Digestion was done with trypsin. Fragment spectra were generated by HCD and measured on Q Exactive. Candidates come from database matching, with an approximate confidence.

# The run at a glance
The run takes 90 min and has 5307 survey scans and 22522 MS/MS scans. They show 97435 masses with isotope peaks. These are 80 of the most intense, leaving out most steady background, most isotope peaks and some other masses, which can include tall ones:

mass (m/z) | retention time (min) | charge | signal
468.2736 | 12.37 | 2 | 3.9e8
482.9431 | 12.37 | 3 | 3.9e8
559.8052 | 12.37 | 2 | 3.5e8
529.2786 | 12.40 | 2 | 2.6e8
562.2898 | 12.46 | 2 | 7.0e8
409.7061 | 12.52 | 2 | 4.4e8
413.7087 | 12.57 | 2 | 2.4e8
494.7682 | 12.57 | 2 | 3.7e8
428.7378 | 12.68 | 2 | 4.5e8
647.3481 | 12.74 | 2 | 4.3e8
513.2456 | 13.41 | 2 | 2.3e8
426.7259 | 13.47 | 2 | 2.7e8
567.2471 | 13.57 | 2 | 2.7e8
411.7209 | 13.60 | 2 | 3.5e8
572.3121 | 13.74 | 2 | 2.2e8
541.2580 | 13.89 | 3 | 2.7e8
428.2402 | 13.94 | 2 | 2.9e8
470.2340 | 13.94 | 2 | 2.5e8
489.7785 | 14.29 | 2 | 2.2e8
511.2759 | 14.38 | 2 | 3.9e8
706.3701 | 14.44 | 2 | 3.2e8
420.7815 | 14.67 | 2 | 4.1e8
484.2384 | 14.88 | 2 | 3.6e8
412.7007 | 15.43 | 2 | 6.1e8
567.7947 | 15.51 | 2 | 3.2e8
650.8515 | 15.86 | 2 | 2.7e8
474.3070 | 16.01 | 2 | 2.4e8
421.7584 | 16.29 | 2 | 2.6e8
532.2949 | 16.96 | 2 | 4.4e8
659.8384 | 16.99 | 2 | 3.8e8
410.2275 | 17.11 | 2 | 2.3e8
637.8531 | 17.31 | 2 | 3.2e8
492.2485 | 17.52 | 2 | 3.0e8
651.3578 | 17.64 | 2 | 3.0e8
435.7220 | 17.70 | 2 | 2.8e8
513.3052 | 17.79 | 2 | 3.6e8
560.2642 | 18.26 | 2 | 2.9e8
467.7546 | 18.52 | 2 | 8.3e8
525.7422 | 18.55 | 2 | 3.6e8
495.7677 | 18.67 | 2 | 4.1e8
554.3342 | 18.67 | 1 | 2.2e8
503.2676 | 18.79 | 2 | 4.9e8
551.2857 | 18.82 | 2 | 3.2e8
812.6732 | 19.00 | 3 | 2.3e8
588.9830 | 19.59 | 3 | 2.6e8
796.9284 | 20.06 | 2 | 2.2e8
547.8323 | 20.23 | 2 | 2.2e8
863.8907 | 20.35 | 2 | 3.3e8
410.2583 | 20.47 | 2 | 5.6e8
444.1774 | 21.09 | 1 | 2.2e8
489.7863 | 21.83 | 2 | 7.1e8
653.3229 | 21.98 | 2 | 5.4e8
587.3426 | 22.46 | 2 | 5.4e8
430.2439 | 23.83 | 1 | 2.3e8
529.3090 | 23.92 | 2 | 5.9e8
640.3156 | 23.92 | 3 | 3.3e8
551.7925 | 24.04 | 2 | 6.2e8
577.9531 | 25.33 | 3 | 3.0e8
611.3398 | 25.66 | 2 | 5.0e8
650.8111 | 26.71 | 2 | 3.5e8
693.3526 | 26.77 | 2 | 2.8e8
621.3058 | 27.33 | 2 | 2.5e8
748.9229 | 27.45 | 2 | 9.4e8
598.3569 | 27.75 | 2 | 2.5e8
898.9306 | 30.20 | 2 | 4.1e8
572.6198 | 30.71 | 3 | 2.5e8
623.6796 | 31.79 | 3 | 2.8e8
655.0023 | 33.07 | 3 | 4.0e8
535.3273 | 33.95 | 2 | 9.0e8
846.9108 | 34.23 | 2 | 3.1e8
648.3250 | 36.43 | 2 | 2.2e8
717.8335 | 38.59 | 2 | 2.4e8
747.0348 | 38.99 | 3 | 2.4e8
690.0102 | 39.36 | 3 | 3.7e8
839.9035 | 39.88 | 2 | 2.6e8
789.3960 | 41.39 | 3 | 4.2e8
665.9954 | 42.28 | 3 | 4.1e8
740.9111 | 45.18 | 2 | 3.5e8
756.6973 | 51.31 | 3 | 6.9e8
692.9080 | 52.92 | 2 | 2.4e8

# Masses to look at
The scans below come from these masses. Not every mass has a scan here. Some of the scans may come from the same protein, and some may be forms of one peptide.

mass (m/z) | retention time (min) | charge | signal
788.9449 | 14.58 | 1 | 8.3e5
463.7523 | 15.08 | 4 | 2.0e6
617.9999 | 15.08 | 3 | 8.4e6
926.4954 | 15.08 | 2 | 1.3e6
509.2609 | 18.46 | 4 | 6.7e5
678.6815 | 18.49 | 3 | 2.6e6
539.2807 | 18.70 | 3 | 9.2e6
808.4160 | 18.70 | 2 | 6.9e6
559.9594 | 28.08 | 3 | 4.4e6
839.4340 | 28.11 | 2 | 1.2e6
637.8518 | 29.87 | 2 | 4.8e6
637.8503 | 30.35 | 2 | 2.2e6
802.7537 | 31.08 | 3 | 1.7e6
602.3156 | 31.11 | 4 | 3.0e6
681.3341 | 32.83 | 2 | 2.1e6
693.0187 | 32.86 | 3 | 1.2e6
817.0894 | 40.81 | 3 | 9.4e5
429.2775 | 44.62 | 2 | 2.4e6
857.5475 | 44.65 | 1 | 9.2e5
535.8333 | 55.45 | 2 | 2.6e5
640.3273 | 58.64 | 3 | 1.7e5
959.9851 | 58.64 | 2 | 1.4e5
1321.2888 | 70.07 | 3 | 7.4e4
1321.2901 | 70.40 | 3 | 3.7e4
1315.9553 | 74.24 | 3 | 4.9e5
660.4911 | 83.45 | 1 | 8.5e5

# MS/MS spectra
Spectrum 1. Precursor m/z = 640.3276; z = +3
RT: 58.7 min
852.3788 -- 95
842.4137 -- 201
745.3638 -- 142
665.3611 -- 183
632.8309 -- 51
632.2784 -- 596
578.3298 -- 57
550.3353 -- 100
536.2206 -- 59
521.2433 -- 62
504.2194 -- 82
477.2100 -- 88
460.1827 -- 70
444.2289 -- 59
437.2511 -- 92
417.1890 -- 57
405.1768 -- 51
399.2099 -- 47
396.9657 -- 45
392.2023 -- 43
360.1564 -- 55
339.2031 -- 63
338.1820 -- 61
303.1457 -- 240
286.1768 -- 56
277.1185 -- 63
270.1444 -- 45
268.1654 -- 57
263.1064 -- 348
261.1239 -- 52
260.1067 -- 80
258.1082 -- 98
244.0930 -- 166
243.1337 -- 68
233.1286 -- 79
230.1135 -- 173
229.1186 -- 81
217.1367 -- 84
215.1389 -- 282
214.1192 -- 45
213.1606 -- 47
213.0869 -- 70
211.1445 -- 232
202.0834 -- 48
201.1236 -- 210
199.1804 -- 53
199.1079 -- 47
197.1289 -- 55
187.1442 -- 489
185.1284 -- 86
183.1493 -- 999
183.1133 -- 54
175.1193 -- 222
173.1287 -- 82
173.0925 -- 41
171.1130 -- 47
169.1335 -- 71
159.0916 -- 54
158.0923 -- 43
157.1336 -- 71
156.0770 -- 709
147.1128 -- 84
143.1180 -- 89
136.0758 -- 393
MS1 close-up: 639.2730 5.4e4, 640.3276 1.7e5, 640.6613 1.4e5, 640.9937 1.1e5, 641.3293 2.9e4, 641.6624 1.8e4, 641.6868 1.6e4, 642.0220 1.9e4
Possible identities:
- LAMQEFMILPIGASNFH	confident, 99%
Matched peaks: 156.08 y1 | 303.15 y2 | 417.19 y3 | 504.22 y4 | 632.28 y6 | 745.36 y7 | 842.41 y8 | 185.13 b2 | 444.23 b4 | 157.13 a2 | 268.17 int. PIG | 339.20 int. PIGA | 392.20 int. FMI | 405.18 int. QEF | 521.24 int. EFMI | 536.22 int. MQEF

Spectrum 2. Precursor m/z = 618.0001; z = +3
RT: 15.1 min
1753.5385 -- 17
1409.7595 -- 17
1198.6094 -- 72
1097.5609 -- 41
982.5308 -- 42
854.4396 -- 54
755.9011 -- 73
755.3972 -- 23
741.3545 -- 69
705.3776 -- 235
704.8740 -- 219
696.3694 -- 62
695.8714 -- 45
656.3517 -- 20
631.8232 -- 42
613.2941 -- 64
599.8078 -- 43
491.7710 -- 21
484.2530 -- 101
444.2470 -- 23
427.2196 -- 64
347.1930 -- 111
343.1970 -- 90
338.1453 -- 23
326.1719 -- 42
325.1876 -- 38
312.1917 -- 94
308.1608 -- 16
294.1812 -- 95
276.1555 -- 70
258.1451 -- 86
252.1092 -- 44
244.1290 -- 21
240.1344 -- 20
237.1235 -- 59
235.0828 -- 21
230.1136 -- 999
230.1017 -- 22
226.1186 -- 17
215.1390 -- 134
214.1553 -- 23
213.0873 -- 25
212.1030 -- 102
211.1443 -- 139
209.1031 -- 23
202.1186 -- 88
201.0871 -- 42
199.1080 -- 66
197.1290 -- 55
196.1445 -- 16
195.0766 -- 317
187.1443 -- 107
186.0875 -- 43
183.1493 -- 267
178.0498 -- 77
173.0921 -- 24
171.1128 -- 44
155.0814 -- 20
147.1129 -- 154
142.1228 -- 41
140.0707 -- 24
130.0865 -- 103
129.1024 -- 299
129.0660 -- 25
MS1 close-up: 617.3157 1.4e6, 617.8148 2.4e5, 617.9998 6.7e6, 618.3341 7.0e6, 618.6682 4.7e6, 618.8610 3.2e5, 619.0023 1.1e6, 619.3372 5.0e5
Possible identities:
- TQITPLTDKIQEHAEK	confident, 99%
Matched peaks: 147.11 y1 | 276.16 y2 | 347.19 y3 | 484.25 y4 | 613.29 y5 | 741.35 y6 | 854.44 y7 | 982.53 y8 | 491.77 y8^2+ | 1097.56 y9 | 1198.61 y10 | 599.81 y10^2+ | 656.35 y11^2+ | 704.87 y12^2+ | 755.40 y13^2+ | 230.11 b2 | 343.20 b3 | 444.25 b4 | 129.10 y1-H2O | 130.09 y1-NH3 | 258.15 y2-H2O | 695.87 y12-H2O^2+ | 696.37 y12-NH3^2+ | 212.10 b2-H2O | 213.09 b2-NH3 | 325.19 b3-H2O | 326.17 b3-NH3 | 427.22 b4-NH3 | 202.12 a2 | 171.11 int. TP-CO | 173.09 int. AE-CO | 183.15 int. PL-CO | 187.14 int. IT-CO | 197.13 int. IT-H2O | 199.11 int. TP | 201.09 int. AE | 209.10 int. HA | 211.14 int. PL | 215.14 int. IT | 244.13 int. DK | 294.18 int. ITP-H2O | 312.19 int. ITP | 338.15 int. EHA | 705.38 y12^2+ iso1

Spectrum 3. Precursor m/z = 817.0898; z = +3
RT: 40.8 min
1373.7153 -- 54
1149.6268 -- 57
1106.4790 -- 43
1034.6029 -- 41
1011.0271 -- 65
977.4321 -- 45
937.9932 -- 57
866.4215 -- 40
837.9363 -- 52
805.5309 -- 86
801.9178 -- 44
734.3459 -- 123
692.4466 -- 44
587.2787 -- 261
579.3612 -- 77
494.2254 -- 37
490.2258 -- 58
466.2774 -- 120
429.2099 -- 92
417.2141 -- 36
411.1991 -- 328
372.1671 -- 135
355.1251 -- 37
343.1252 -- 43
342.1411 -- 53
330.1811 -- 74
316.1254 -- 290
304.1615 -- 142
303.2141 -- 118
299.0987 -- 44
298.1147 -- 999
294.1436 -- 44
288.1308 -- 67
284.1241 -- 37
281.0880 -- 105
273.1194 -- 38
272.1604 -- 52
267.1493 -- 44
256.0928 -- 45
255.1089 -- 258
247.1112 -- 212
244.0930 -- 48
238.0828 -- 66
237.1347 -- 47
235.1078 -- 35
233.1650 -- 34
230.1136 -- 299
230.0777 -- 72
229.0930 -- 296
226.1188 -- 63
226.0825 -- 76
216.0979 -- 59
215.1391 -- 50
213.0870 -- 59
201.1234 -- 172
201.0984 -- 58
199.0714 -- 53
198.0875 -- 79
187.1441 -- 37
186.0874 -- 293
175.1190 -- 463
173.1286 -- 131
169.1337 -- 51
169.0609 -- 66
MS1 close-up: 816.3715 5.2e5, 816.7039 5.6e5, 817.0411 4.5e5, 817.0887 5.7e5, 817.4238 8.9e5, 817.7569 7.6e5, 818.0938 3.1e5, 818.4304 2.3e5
Possible identities:
- [+43.0058]-GQSLFSLATQSHDNDLLLYKR	fairly confident, 85%
Matched peaks: 175.12 y1 | 303.21 y2 | 466.28 y3 | 579.36 y4 | 692.45 y5 | 805.53 y6 | 1034.60 y8 | 1149.63 y9 | 1373.72 y11 | 801.92 y13^2+ | 1011.03 y17^2+ | 229.09 b2 | 316.13 b3 | 429.21 b4 | 298.11 b3-H2O | 299.10 b3-NH3 | 411.20 b4-H2O | 201.10 a2 | 288.13 a3 | 173.13 int. SL-CO | 198.09 int. QS-H2O | 201.12 int. SL | 216.10 int. QS | 230.08 int. DN | 230.11 int. TQ | 235.11 int. FS | 272.16 int. SLA

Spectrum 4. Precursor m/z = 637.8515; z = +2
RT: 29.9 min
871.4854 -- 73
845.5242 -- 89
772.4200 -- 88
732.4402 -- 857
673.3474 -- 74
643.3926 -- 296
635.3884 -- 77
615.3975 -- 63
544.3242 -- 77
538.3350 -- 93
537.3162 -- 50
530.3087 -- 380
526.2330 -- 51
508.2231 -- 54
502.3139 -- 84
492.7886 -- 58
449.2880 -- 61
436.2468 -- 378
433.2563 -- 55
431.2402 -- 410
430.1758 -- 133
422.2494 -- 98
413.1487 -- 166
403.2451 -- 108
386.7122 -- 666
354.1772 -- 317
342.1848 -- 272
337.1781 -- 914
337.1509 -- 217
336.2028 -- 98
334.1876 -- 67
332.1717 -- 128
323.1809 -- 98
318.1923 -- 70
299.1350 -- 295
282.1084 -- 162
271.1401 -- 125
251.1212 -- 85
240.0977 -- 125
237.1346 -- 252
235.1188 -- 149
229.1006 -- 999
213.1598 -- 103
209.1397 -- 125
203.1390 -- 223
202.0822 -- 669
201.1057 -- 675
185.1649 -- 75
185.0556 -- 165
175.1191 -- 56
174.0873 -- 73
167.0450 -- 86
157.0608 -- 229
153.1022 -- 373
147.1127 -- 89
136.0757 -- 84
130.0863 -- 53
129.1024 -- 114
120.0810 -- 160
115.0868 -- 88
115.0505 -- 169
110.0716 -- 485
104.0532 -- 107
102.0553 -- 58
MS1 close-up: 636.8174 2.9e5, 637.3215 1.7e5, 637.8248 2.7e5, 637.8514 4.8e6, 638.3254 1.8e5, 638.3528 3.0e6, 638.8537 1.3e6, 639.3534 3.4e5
Possible identities:
- SNPMLPPHVVLA	confident, 99%
Matched peaks: 203.14 y2 | 538.34 y5 | 635.39 y6 | 732.44 y7 | 845.52 y8 | 537.32 y10^2+ | 202.08 b2 | 299.14 b3 | 430.18 b4 | 185.06 b2-NH3 | 282.11 b3-NH3 | 413.15 b4-NH3 | 526.23 b5-NH3 | 174.09 a2 | 271.14 a3 | 332.17 int. PPH | 334.19 int. PHV | 336.20 int. HVV | 342.18 int. PML | 431.24 int. PPHV | 433.26 int. PHVV | 449.29 int. HVVL | 530.31 int. PPHVV | 643.39 int. PPHVVL | 673.35 int. PMLPPH | 104.05 M immonium | 110.07 H immonium

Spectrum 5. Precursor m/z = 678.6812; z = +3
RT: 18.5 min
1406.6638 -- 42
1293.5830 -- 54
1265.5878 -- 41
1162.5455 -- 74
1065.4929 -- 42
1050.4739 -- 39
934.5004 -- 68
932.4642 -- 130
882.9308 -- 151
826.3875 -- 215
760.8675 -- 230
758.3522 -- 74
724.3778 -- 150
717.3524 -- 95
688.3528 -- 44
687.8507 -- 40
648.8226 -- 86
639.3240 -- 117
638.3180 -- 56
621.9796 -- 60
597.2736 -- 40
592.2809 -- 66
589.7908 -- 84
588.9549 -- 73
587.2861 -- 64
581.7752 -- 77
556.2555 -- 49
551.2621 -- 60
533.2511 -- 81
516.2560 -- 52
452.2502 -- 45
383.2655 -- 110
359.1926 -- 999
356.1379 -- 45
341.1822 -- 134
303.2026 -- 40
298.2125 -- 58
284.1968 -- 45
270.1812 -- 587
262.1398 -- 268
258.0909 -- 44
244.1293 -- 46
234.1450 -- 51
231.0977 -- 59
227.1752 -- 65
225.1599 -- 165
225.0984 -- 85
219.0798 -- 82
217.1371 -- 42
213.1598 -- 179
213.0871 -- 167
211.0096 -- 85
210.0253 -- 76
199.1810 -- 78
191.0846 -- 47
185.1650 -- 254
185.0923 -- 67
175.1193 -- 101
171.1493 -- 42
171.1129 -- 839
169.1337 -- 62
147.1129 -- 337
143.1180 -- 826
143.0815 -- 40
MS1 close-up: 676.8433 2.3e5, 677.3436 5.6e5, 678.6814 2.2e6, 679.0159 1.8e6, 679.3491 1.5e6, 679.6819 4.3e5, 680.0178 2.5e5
Possible identities:
- AVVLMSHLGRPDGNPMPDK	confident, 99%
Matched peaks: 147.11 y1 | 262.14 y2 | 359.19 y3 | 587.29 y5 | 758.35 y7 | 592.28 y11^2+ | 648.82 y12^2+ | 717.35 y13^2+ | 760.87 y14^2+ | 826.39 y15^2+ | 882.93 y16^2+ | 588.95 y16^3+ | 932.46 y17^2+ | 621.98 y17^3+ | 171.11 b2 | 270.18 b3 | 383.27 b4 | 724.38 b14^2+ | 244.13 y2-H2O | 341.18 y3-H2O | 143.12 a2 | 185.09 int. PD-CO | 185.17 int. VL-CO | 191.08 int. MS-CO | 213.09 int. PD | 213.16 int. VL | 219.08 int. MS | 225.10 int. SH | 356.14 int. MSH

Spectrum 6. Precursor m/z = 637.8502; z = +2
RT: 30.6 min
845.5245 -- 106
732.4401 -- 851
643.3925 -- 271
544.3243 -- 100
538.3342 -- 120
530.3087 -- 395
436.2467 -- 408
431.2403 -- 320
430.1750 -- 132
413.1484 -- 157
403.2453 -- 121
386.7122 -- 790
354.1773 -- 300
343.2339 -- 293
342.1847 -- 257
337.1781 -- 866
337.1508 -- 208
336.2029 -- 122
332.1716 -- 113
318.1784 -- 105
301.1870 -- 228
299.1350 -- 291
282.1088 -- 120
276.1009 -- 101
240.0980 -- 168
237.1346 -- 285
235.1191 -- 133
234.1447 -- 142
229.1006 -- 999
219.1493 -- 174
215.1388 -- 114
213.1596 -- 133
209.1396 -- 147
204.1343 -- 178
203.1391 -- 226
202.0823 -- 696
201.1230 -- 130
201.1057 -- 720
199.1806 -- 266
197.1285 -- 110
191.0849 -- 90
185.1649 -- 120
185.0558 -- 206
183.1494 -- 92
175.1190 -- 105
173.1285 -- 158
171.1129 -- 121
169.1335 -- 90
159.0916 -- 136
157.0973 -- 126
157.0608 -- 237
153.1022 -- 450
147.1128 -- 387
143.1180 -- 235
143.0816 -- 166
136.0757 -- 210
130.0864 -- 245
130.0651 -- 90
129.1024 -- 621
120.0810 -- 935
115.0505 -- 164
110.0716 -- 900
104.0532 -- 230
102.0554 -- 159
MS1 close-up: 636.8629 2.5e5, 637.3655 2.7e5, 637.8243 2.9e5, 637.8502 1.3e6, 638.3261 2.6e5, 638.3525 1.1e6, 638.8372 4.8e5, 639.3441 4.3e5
The same precursor as scan 4. Shared peaks include scan 4's b2, b3, b4, y2, y5, y7 and y8.
Possible identities:
- SNPMLPPHVVLA	confident, 99%
Matched peaks: 203.14 y2 | 538.33 y5 | 732.44 y7 | 845.52 y8 | 202.08 b2 | 299.14 b3 | 430.18 b4 | 185.06 b2-NH3 | 282.11 b3-NH3 | 413.15 b4-NH3 | 332.17 int. PPH | 336.20 int. HVV | 342.18 int. PML | 431.24 int. PPHV | 530.31 int. PPHVV | 643.39 int. PPHVVL | 104.05 M immonium | 110.07 H immonium

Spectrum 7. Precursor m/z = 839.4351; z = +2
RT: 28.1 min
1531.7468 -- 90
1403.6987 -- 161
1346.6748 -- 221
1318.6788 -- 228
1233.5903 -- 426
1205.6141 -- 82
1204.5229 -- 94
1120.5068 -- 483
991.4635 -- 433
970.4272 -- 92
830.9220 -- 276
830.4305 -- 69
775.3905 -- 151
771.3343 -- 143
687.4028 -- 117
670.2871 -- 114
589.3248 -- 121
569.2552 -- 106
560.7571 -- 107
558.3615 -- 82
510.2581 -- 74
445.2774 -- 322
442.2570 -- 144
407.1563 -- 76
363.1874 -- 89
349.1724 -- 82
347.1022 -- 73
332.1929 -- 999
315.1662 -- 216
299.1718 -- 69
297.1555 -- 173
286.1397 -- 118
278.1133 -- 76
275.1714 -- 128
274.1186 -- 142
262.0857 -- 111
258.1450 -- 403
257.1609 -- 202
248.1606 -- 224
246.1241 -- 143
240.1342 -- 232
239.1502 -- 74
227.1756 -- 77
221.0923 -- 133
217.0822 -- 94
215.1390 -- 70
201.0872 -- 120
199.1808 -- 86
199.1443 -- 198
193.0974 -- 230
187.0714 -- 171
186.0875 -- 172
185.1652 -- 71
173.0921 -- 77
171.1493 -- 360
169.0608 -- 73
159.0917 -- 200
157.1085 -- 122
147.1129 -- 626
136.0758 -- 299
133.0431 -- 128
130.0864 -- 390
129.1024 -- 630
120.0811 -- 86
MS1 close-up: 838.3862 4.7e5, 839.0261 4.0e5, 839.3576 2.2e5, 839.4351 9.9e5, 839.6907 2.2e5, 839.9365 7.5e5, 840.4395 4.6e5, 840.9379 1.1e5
Possible identities:
- RWVFGETDELIGQK	confident, 99%
Matched peaks: 147.11 y1 | 275.17 y2 | 332.19 y3 | 445.28 y4 | 558.36 y5 | 687.40 y6 | 442.26 b3 | 589.32 b4 | 775.39 b6 | 991.46 b8 | 1120.51 b9 | 560.76 b9^2+ | 1233.59 b10 | 1346.67 b11 | 1403.70 b12 | 1531.75 b13 | 129.10 y1-H2O | 130.09 y1-NH3 | 257.16 y2-H2O | 258.15 y2-NH3 | 315.17 y3-NH3 | 1318.68 a11 | 830.43 precursor-H2O^2+ | 830.92 precursor-NH3^2+ | 169.06 int. GE-H2O | 186.09 int. GQ | 187.07 int. GE | 199.18 int. LI-CO | 217.08 int. TD | 227.18 int. LI | 299.17 int. IGQ | 120.08 F immonium | 159.09 W immonium

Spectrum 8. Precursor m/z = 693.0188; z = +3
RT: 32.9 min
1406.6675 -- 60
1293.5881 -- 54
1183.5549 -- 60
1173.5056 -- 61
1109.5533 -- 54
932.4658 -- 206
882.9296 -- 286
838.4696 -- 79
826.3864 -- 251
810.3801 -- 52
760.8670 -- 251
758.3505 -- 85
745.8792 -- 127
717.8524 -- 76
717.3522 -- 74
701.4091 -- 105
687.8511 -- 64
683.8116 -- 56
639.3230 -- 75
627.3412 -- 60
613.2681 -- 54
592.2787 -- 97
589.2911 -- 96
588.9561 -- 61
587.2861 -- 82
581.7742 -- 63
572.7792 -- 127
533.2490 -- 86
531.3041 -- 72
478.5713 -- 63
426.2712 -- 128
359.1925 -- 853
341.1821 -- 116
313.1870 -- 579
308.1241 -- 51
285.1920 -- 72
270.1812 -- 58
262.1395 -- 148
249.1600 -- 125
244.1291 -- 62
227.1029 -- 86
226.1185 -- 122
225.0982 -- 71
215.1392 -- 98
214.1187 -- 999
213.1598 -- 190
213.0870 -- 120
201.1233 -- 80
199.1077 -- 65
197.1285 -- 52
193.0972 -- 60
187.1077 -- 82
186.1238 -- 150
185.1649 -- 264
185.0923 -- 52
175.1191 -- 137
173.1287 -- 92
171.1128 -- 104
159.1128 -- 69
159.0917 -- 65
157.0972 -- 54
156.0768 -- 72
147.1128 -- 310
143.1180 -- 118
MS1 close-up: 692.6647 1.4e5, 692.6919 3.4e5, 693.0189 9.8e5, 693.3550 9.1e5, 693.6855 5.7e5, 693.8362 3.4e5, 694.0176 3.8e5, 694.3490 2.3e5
Relative to scan 5, the neutral mass is about 43.01 Da heavier. Shared peaks include that scan's y7, y11^2+, y13^2+, y14^2+, y15^2+, y16^2+, y16^3+ and y17^2+. Moved by the same mass, divided by the ion's charge: scan 5's b2 to 214.12, b3 to 313.19, b4 to 426.27, b14^2+ to 745.88.
Possible identities:
- [+43.0058]-AVVLMSHLGRPDGNPMPDK	fairly confident, 90%
Matched peaks: 147.11 y1 | 262.14 y2 | 359.19 y3 | 587.29 y5 | 758.35 y7 | 1183.55 y11 | 592.28 y11^2+ | 717.35 y13^2+ | 760.87 y14^2+ | 826.39 y15^2+ | 882.93 y16^2+ | 588.96 y16^3+ | 932.47 y17^2+ | 214.12 b2 | 313.19 b3 | 426.27 b4 | 745.88 b14^2+ | 244.13 y2-H2O | 341.18 y3-H2O | 186.12 a2 | 285.19 a3 | 143.12 int. LG-CO | 171.11 int. LG | 185.09 int. PD-CO | 185.16 int. VL-CO | 213.09 int. PD | 213.16 int. VL | 225.10 int. SH | 589.29 y16^3+ iso1 | 717.85 y13^2+ iso1

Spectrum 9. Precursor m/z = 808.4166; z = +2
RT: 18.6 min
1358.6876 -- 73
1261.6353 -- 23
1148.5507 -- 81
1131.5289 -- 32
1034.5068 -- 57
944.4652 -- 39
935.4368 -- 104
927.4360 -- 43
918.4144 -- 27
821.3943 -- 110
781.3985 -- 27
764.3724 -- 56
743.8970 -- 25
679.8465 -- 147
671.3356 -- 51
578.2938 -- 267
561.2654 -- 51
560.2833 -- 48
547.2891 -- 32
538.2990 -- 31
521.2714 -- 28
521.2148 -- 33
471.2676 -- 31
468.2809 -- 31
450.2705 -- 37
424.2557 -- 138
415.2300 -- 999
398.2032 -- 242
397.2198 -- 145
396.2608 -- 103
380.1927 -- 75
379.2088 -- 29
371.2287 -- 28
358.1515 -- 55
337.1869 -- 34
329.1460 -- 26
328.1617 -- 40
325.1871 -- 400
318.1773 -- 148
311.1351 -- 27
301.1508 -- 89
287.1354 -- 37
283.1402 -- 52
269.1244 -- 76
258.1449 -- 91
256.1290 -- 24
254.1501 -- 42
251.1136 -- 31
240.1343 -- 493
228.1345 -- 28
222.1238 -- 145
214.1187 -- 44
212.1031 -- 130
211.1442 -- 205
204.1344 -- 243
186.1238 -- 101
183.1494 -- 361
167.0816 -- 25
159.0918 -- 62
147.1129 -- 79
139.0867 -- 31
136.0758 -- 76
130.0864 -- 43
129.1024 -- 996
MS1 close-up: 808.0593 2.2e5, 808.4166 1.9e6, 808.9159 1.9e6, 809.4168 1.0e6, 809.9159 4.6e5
Possible identities:
- EKPLNVNGWYPNGK	confident, 99%
Matched peaks: 147.11 y1 | 204.13 y2 | 318.18 y3 | 415.23 y4 | 578.29 y5 | 764.37 y6 | 821.39 y7 | 935.44 y8 | 1034.51 y9 | 1148.55 y10 | 1261.64 y11 | 1358.69 y12 | 679.85 y12^2+ | 743.90 y13^2+ | 258.14 b2 | 468.28 b4 | 129.10 y1-H2O | 130.09 y1-NH3 | 186.12 y2-H2O | 301.15 y3-NH3 | 397.22 y4-H2O | 398.20 y4-NH3 | 561.27 y5-NH3 | 918.41 y8-NH3 | 1131.53 y10-NH3 | 671.34 y12-NH3^2+ | 240.13 b2-H2O | 337.19 b3-H2O | 450.27 b4-H2O | 183.15 int. PL-CO | 211.14 int. PL | 212.10 int. PN | 214.12 int. NV | 228.13 int. LN | 269.12 int. PNG | 325.19 int. PLN | 328.16 int. NVN | 358.15 int. NGW | 424.26 int. PLNV | 521.21 int. NGWY | 538.30 int. PLNVN | 136.08 Y immonium | 159.09 W immonium

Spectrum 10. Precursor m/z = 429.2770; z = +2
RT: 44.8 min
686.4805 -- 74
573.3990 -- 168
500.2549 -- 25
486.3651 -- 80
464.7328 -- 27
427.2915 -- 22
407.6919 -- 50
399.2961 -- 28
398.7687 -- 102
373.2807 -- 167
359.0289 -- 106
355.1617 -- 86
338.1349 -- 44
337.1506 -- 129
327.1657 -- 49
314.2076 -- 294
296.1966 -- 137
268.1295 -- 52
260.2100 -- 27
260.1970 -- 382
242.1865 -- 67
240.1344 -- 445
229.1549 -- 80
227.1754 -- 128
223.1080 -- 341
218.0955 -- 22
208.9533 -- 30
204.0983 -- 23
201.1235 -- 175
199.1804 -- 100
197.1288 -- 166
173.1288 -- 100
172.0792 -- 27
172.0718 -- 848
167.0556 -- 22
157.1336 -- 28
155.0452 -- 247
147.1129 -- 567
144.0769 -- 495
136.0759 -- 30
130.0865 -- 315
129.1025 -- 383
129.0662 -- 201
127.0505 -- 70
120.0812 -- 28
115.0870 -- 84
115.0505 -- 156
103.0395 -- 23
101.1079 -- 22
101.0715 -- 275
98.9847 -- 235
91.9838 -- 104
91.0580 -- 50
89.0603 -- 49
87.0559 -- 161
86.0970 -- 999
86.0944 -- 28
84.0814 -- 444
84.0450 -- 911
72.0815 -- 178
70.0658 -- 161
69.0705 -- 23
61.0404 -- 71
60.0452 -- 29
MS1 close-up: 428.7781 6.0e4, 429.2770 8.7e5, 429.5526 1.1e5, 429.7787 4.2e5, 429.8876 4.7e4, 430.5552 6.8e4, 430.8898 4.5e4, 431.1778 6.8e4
Possible identities:
- GNISLLLK	fairly confident, 95%
Matched peaks: 147.11 y1 | 260.20 y2 | 373.28 y3 | 486.37 y4 | 573.40 y5 | 686.48 y6 | 172.07 b2 | 129.10 y1-H2O | 130.09 y1-NH3 | 242.19 y2-H2O | 155.05 b2-NH3 | 268.13 b3-NH3 | 355.16 b4-NH3 | 144.08 a2 | 173.13 int. IS-CO | 199.18 int. LL-CO | 201.12 int. IS | 227.18 int. LL | 296.20 int. ISL-H2O | 314.21 int. ISL | 427.29 int. ISLL | 60.05 S immonium | 84.08 K-NH3 immonium | 86.10 L/I immonium | 87.06 N immonium | 101.11 K immonium

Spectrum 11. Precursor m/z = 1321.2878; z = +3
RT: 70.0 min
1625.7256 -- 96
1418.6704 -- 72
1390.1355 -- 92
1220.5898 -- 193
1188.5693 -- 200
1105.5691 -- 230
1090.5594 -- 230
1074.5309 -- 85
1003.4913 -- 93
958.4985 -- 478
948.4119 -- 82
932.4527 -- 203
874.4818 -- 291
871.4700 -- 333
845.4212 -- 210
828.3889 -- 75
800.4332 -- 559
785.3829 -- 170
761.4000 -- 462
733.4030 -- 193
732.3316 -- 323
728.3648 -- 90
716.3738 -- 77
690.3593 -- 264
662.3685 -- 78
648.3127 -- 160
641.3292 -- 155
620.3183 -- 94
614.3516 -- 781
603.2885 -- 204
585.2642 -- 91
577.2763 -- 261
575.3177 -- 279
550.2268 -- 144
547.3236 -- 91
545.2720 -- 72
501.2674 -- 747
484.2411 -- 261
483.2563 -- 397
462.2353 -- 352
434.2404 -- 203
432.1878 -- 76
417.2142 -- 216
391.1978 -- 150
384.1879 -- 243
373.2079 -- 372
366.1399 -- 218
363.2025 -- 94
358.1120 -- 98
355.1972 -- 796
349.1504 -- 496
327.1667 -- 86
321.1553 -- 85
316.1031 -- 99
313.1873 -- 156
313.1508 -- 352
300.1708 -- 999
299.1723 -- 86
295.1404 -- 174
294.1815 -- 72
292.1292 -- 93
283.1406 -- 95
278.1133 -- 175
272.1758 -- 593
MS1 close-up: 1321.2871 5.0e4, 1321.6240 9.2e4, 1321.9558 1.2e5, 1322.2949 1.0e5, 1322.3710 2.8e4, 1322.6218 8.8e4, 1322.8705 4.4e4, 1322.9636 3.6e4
Possible identities:
- IWLGGYALTDPSQASNFLWTDGSNM[+15.9949]DFSAWIQEPK	fairly confident, 90%
Matched peaks: 373.21 y3 | 501.27 y4 | 614.35 y5 | 800.43 y6 | 871.47 y7 | 958.50 y8 | 1105.57 y9 | 1220.59 y10 | 1625.73 y14 | 300.17 b2 | 690.36 b6 | 761.40 b7 | 874.48 b8 | 1090.56 b10 | 355.20 y3-H2O | 483.26 y4-H2O | 484.24 y4-NH3 | 732.33 y12-H2O^2+ | 272.18 a2 | 662.37 a6 | 733.40 a7 | 278.11 int. GGY | 292.13 int. GYA | 295.14 int. PSQ-H2O | 313.15 int. PSQ | 349.15 int. SNF | 384.19 int. PSQA | 391.20 int. LGGY | 462.24 int. SNFL | 585.26 int. PSQASN

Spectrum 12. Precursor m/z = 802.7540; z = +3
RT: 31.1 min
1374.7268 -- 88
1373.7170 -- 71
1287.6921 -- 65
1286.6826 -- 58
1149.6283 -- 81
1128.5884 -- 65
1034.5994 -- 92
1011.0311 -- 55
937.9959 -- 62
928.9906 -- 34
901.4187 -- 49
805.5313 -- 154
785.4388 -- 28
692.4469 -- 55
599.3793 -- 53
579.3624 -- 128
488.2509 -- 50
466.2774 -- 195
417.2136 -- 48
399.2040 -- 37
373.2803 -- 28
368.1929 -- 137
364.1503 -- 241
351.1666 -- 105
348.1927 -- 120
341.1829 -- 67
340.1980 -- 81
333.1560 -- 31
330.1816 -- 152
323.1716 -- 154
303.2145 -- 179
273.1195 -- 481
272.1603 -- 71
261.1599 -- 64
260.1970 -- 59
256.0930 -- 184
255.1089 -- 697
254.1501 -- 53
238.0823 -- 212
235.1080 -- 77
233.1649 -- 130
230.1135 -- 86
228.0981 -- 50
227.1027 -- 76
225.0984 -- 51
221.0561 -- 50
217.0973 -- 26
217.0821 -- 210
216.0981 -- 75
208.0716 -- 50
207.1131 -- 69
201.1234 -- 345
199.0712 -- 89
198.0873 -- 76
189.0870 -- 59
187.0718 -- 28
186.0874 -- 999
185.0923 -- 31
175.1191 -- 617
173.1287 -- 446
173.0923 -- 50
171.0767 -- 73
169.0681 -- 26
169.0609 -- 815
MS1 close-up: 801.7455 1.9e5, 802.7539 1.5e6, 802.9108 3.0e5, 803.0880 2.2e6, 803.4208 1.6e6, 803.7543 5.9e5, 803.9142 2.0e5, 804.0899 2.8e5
Against scan 3, the neutral mass is about 43.01 Da lighter. Shared peaks include scan 3's y3, y4, y5, y6, y8, y9, y11 and y17^2+. Shifted by that mass: that scan's b2 to 186.09, b3 to 273.12.
Possible identities:
- GQSLFSLATQSHDNDLLLYKR	confident, 99%
Matched peaks: 175.12 y1 | 303.21 y2 | 466.28 y3 | 579.36 y4 | 692.45 y5 | 805.53 y6 | 1034.60 y8 | 1149.63 y9 | 1286.68 y10 | 1373.72 y11 | 1011.03 y17^2+ | 186.09 b2 | 273.12 b3 | 169.06 b2-NH3 | 255.11 b3-H2O | 256.09 b3-NH3 | 368.19 b4-H2O | 173.09 int. AT | 173.13 int. SL-CO | 198.09 int. QS-H2O | 201.12 int. SL | 207.11 int. FS-CO | 216.10 int. QS | 217.10 int. FS-H2O | 225.10 int. SH | 230.11 int. TQ | 233.16 int. LF-CO | 235.11 int. FS | 254.15 int. SLA-H2O | 261.16 int. LF | 272.16 int. SLA | 330.18 int. SLF-H2O | 348.19 int. SLF | 1287.69 y10 iso1 | 1374.73 y11 iso1
Probably co-isolated: TDFISQQDAPEILK, 2+, precursor 802.91. Ions: 217.08 b2 | 260.20 y2 | 364.15 b3 | 373.28 y3 | 599.38 y5 | 785.44 y7 | 1128.59 y10

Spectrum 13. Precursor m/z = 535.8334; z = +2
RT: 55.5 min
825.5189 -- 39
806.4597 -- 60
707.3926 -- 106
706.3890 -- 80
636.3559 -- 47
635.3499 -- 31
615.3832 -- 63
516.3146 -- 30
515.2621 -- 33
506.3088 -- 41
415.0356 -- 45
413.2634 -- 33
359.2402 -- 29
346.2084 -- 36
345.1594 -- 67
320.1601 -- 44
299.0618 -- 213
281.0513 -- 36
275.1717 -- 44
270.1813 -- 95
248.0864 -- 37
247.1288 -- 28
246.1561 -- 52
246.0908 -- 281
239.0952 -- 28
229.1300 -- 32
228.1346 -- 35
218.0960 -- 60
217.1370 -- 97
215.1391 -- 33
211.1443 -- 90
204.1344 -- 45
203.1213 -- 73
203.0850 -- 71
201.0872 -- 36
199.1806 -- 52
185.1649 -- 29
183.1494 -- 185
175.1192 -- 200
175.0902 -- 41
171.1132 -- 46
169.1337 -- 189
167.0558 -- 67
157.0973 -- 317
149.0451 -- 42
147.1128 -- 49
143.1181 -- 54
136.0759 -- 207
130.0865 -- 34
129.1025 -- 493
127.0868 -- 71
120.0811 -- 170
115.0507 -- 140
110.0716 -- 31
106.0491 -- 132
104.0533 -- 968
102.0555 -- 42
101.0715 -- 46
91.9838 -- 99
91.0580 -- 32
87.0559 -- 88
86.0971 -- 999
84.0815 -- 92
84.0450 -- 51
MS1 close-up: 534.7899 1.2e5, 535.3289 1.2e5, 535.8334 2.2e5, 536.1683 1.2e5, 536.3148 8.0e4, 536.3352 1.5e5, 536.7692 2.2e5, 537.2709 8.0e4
Possible identities:
- [+43.0058]-LLLTAAVAAGK	leaning, 75%
Matched peaks: 147.11 y1 | 204.13 y2 | 275.17 y3 | 346.21 y4 | 516.31 y6 | 157.10 b1 | 270.18 b2 | 130.09 y1-NH3 | 129.10 a1 | 84.08 K-NH3 immonium | 86.10 L/I immonium

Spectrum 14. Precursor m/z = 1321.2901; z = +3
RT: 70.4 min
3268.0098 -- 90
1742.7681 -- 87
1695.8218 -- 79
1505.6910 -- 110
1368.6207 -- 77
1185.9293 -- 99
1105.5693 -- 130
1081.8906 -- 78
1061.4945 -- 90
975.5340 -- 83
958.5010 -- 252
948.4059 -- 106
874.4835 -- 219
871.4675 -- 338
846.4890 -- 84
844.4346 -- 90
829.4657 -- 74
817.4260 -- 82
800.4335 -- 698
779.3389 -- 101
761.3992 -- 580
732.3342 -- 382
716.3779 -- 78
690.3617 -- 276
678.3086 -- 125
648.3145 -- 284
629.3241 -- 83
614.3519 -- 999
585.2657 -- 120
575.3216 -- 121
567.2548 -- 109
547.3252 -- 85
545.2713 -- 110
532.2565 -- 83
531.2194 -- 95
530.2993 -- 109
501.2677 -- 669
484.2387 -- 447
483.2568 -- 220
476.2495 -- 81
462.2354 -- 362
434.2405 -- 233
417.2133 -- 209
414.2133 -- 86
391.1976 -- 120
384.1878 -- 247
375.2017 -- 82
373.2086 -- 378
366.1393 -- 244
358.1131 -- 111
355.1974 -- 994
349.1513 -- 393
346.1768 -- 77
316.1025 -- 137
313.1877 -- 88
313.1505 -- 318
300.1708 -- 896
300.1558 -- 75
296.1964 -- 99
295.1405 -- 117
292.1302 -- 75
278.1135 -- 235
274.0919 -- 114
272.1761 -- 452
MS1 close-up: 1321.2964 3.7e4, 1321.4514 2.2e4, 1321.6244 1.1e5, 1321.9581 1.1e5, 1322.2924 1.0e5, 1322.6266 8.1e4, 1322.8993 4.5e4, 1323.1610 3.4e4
The same precursor as scan 11 and at about the same time. Shared peaks include scan 11's b8, y3, y4, y5, y6, y7, y8 and y9.
Possible identities:
- IWLGGYALTDPSQASNFLWTDGSNM[+15.9949]DFSAWIQEPK	fairly confident, 90%
Matched peaks: 373.21 y3 | 501.27 y4 | 614.35 y5 | 800.43 y6 | 871.47 y7 | 958.50 y8 | 1105.57 y9 | 300.17 b2 | 690.36 b6 | 761.40 b7 | 874.48 b8 | 975.53 b9 | 355.20 y3-H2O | 483.26 y4-H2O | 484.24 y4-NH3 | 732.33 y12-H2O^2+ | 272.18 a2 | 846.49 a8 | 278.11 int. GGY | 292.13 int. GYA | 295.14 int. PSQ-H2O | 313.15 int. PSQ | 349.15 int. SNF | 375.20 int. NFL | 384.19 int. PSQA | 391.20 int. LGGY | 414.21 int. WLGG | 462.24 int. SNFL | 585.27 int. PSQASN

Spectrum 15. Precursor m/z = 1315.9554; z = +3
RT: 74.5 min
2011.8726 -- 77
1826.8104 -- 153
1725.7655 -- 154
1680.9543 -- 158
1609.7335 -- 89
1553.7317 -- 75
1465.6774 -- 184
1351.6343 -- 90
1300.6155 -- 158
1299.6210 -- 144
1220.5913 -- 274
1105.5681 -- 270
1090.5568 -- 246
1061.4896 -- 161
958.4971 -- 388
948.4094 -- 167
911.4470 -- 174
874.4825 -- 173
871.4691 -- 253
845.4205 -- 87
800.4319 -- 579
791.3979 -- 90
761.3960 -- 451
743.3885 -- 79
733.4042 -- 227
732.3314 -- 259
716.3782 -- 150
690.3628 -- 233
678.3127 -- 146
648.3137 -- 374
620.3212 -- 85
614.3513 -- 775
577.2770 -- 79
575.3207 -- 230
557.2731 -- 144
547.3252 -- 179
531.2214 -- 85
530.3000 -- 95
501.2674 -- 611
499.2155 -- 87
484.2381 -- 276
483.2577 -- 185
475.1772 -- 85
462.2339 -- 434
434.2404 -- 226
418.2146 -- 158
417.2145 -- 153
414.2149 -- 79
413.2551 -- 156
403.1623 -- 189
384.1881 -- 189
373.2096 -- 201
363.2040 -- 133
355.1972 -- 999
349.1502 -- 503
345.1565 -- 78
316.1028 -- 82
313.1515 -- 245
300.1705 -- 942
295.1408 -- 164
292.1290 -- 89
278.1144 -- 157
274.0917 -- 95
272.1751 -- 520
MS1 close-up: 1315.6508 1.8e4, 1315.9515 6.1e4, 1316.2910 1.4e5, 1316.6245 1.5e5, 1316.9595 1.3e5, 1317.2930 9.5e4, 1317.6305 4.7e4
Against scan 11, the neutral mass is about 16.00 Da lighter. Recurring here: scan 11's y3, y4, y5, y6, y7, y8, y9 and y10. Shifted by that mass: scan 11's y14 to 1609.73.
Possible identities:
- IWLGGYALTDPSQASNFLWTDGSNMDFSAWIQEPK	confident, 99%
Matched peaks: 373.21 y3 | 501.27 y4 | 614.35 y5 | 800.43 y6 | 871.47 y7 | 958.50 y8 | 1105.57 y9 | 1220.59 y10 | 1351.63 y11 | 1465.68 y12 | 1609.73 y14 | 2011.87 y17 | 300.17 b2 | 413.26 b3 | 690.36 b6 | 761.40 b7 | 874.48 b8 | 1090.56 b10 | 355.20 y3-H2O | 483.26 y4-H2O | 484.24 y4-NH3 | 743.39 b7-H2O | 272.18 a2 | 733.40 a7 | 278.11 int. GGY | 292.13 int. GYA | 295.14 int. PSQ-H2O | 313.15 int. PSQ | 345.16 int. SAW | 349.15 int. SNF | 384.19 int. PSQA | 403.16 int. WTD | 414.21 int. WLGG | 462.23 int. SNFL | 557.27 int. WIQE

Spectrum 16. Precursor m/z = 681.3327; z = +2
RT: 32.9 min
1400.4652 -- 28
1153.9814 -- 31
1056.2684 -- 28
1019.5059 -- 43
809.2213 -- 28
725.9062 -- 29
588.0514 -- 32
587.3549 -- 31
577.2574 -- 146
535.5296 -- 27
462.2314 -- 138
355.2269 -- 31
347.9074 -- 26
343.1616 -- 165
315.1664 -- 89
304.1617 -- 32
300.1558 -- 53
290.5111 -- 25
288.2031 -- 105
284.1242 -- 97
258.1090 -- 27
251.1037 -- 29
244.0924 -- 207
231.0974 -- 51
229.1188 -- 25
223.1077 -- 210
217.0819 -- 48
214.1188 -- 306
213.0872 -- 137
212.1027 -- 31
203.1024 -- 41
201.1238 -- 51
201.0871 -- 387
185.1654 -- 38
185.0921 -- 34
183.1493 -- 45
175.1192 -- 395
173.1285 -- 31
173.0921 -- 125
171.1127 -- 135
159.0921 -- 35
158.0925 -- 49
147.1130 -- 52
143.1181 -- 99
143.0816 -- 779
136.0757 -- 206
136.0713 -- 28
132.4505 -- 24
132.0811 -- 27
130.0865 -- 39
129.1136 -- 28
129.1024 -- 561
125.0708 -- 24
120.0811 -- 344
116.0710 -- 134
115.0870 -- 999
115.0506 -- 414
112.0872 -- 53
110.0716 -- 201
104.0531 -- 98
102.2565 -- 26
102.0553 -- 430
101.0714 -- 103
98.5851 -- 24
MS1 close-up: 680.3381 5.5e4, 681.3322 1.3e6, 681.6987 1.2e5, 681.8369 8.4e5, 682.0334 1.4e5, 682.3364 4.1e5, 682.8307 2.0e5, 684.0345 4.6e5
Possible identities:
- [+43.0058]-VAETELVDASER	fairly confident, 90%
Matched peaks: 175.12 y1 | 304.16 y2 | 462.23 y4 | 577.26 y5 | 1019.51 y9 | 143.08 b1 | 214.12 b2 | 343.16 b3 | 158.09 y1-NH3 | 115.09 a1 | 315.17 a3 | 102.06 E immonium | 112.09 R-NH3 immonium | 129.11 R immonium

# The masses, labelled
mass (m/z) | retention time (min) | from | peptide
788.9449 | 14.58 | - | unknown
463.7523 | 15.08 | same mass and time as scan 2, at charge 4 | TQITPLTDKIQEHAEK
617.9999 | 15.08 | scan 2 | TQITPLTDKIQEHAEK
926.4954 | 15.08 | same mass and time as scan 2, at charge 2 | TQITPLTDKIQEHAEK
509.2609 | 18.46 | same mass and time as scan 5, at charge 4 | AVVLMSHLGRPDGNPMPDK
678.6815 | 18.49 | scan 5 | AVVLMSHLGRPDGNPMPDK
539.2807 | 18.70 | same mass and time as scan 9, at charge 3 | EKPLNVNGWYPNGK
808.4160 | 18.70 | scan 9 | EKPLNVNGWYPNGK
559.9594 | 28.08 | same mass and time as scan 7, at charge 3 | RWVFGETDELIGQK
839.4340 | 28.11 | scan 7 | RWVFGETDELIGQK
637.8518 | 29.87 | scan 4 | SNPMLPPHVVLA
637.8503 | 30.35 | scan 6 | SNPMLPPHVVLA
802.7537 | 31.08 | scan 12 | GQSLFSLATQSHDNDLLLYKR
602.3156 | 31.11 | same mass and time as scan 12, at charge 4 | GQSLFSLATQSHDNDLLLYKR
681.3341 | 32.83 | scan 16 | [+43.0058]-VAETELVDASER
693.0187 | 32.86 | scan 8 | [+43.0058]-AVVLMSHLGRPDGNPMPDK
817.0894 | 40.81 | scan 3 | [+43.0058]-GQSLFSLATQSHDNDLLLYKR
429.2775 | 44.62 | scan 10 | GNISLLLK
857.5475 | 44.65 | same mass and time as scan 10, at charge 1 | GNISLLLK
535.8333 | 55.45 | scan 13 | [+43.0058]-LLLTAAVAAGK (uncertain)
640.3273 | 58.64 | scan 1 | LAMQEFMILPIGASNFH
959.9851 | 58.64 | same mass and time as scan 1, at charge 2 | LAMQEFMILPIGASNFH
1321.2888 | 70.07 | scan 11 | IWLGGYALTDPSQASNFLWTDGSNM[+15.9949]DFSAWIQEPK
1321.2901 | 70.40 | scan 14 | IWLGGYALTDPSQASNFLWTDGSNM[+15.9949]DFSAWIQEPK
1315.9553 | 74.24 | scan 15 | IWLGGYALTDPSQASNFLWTDGSNMDFSAWIQEPK
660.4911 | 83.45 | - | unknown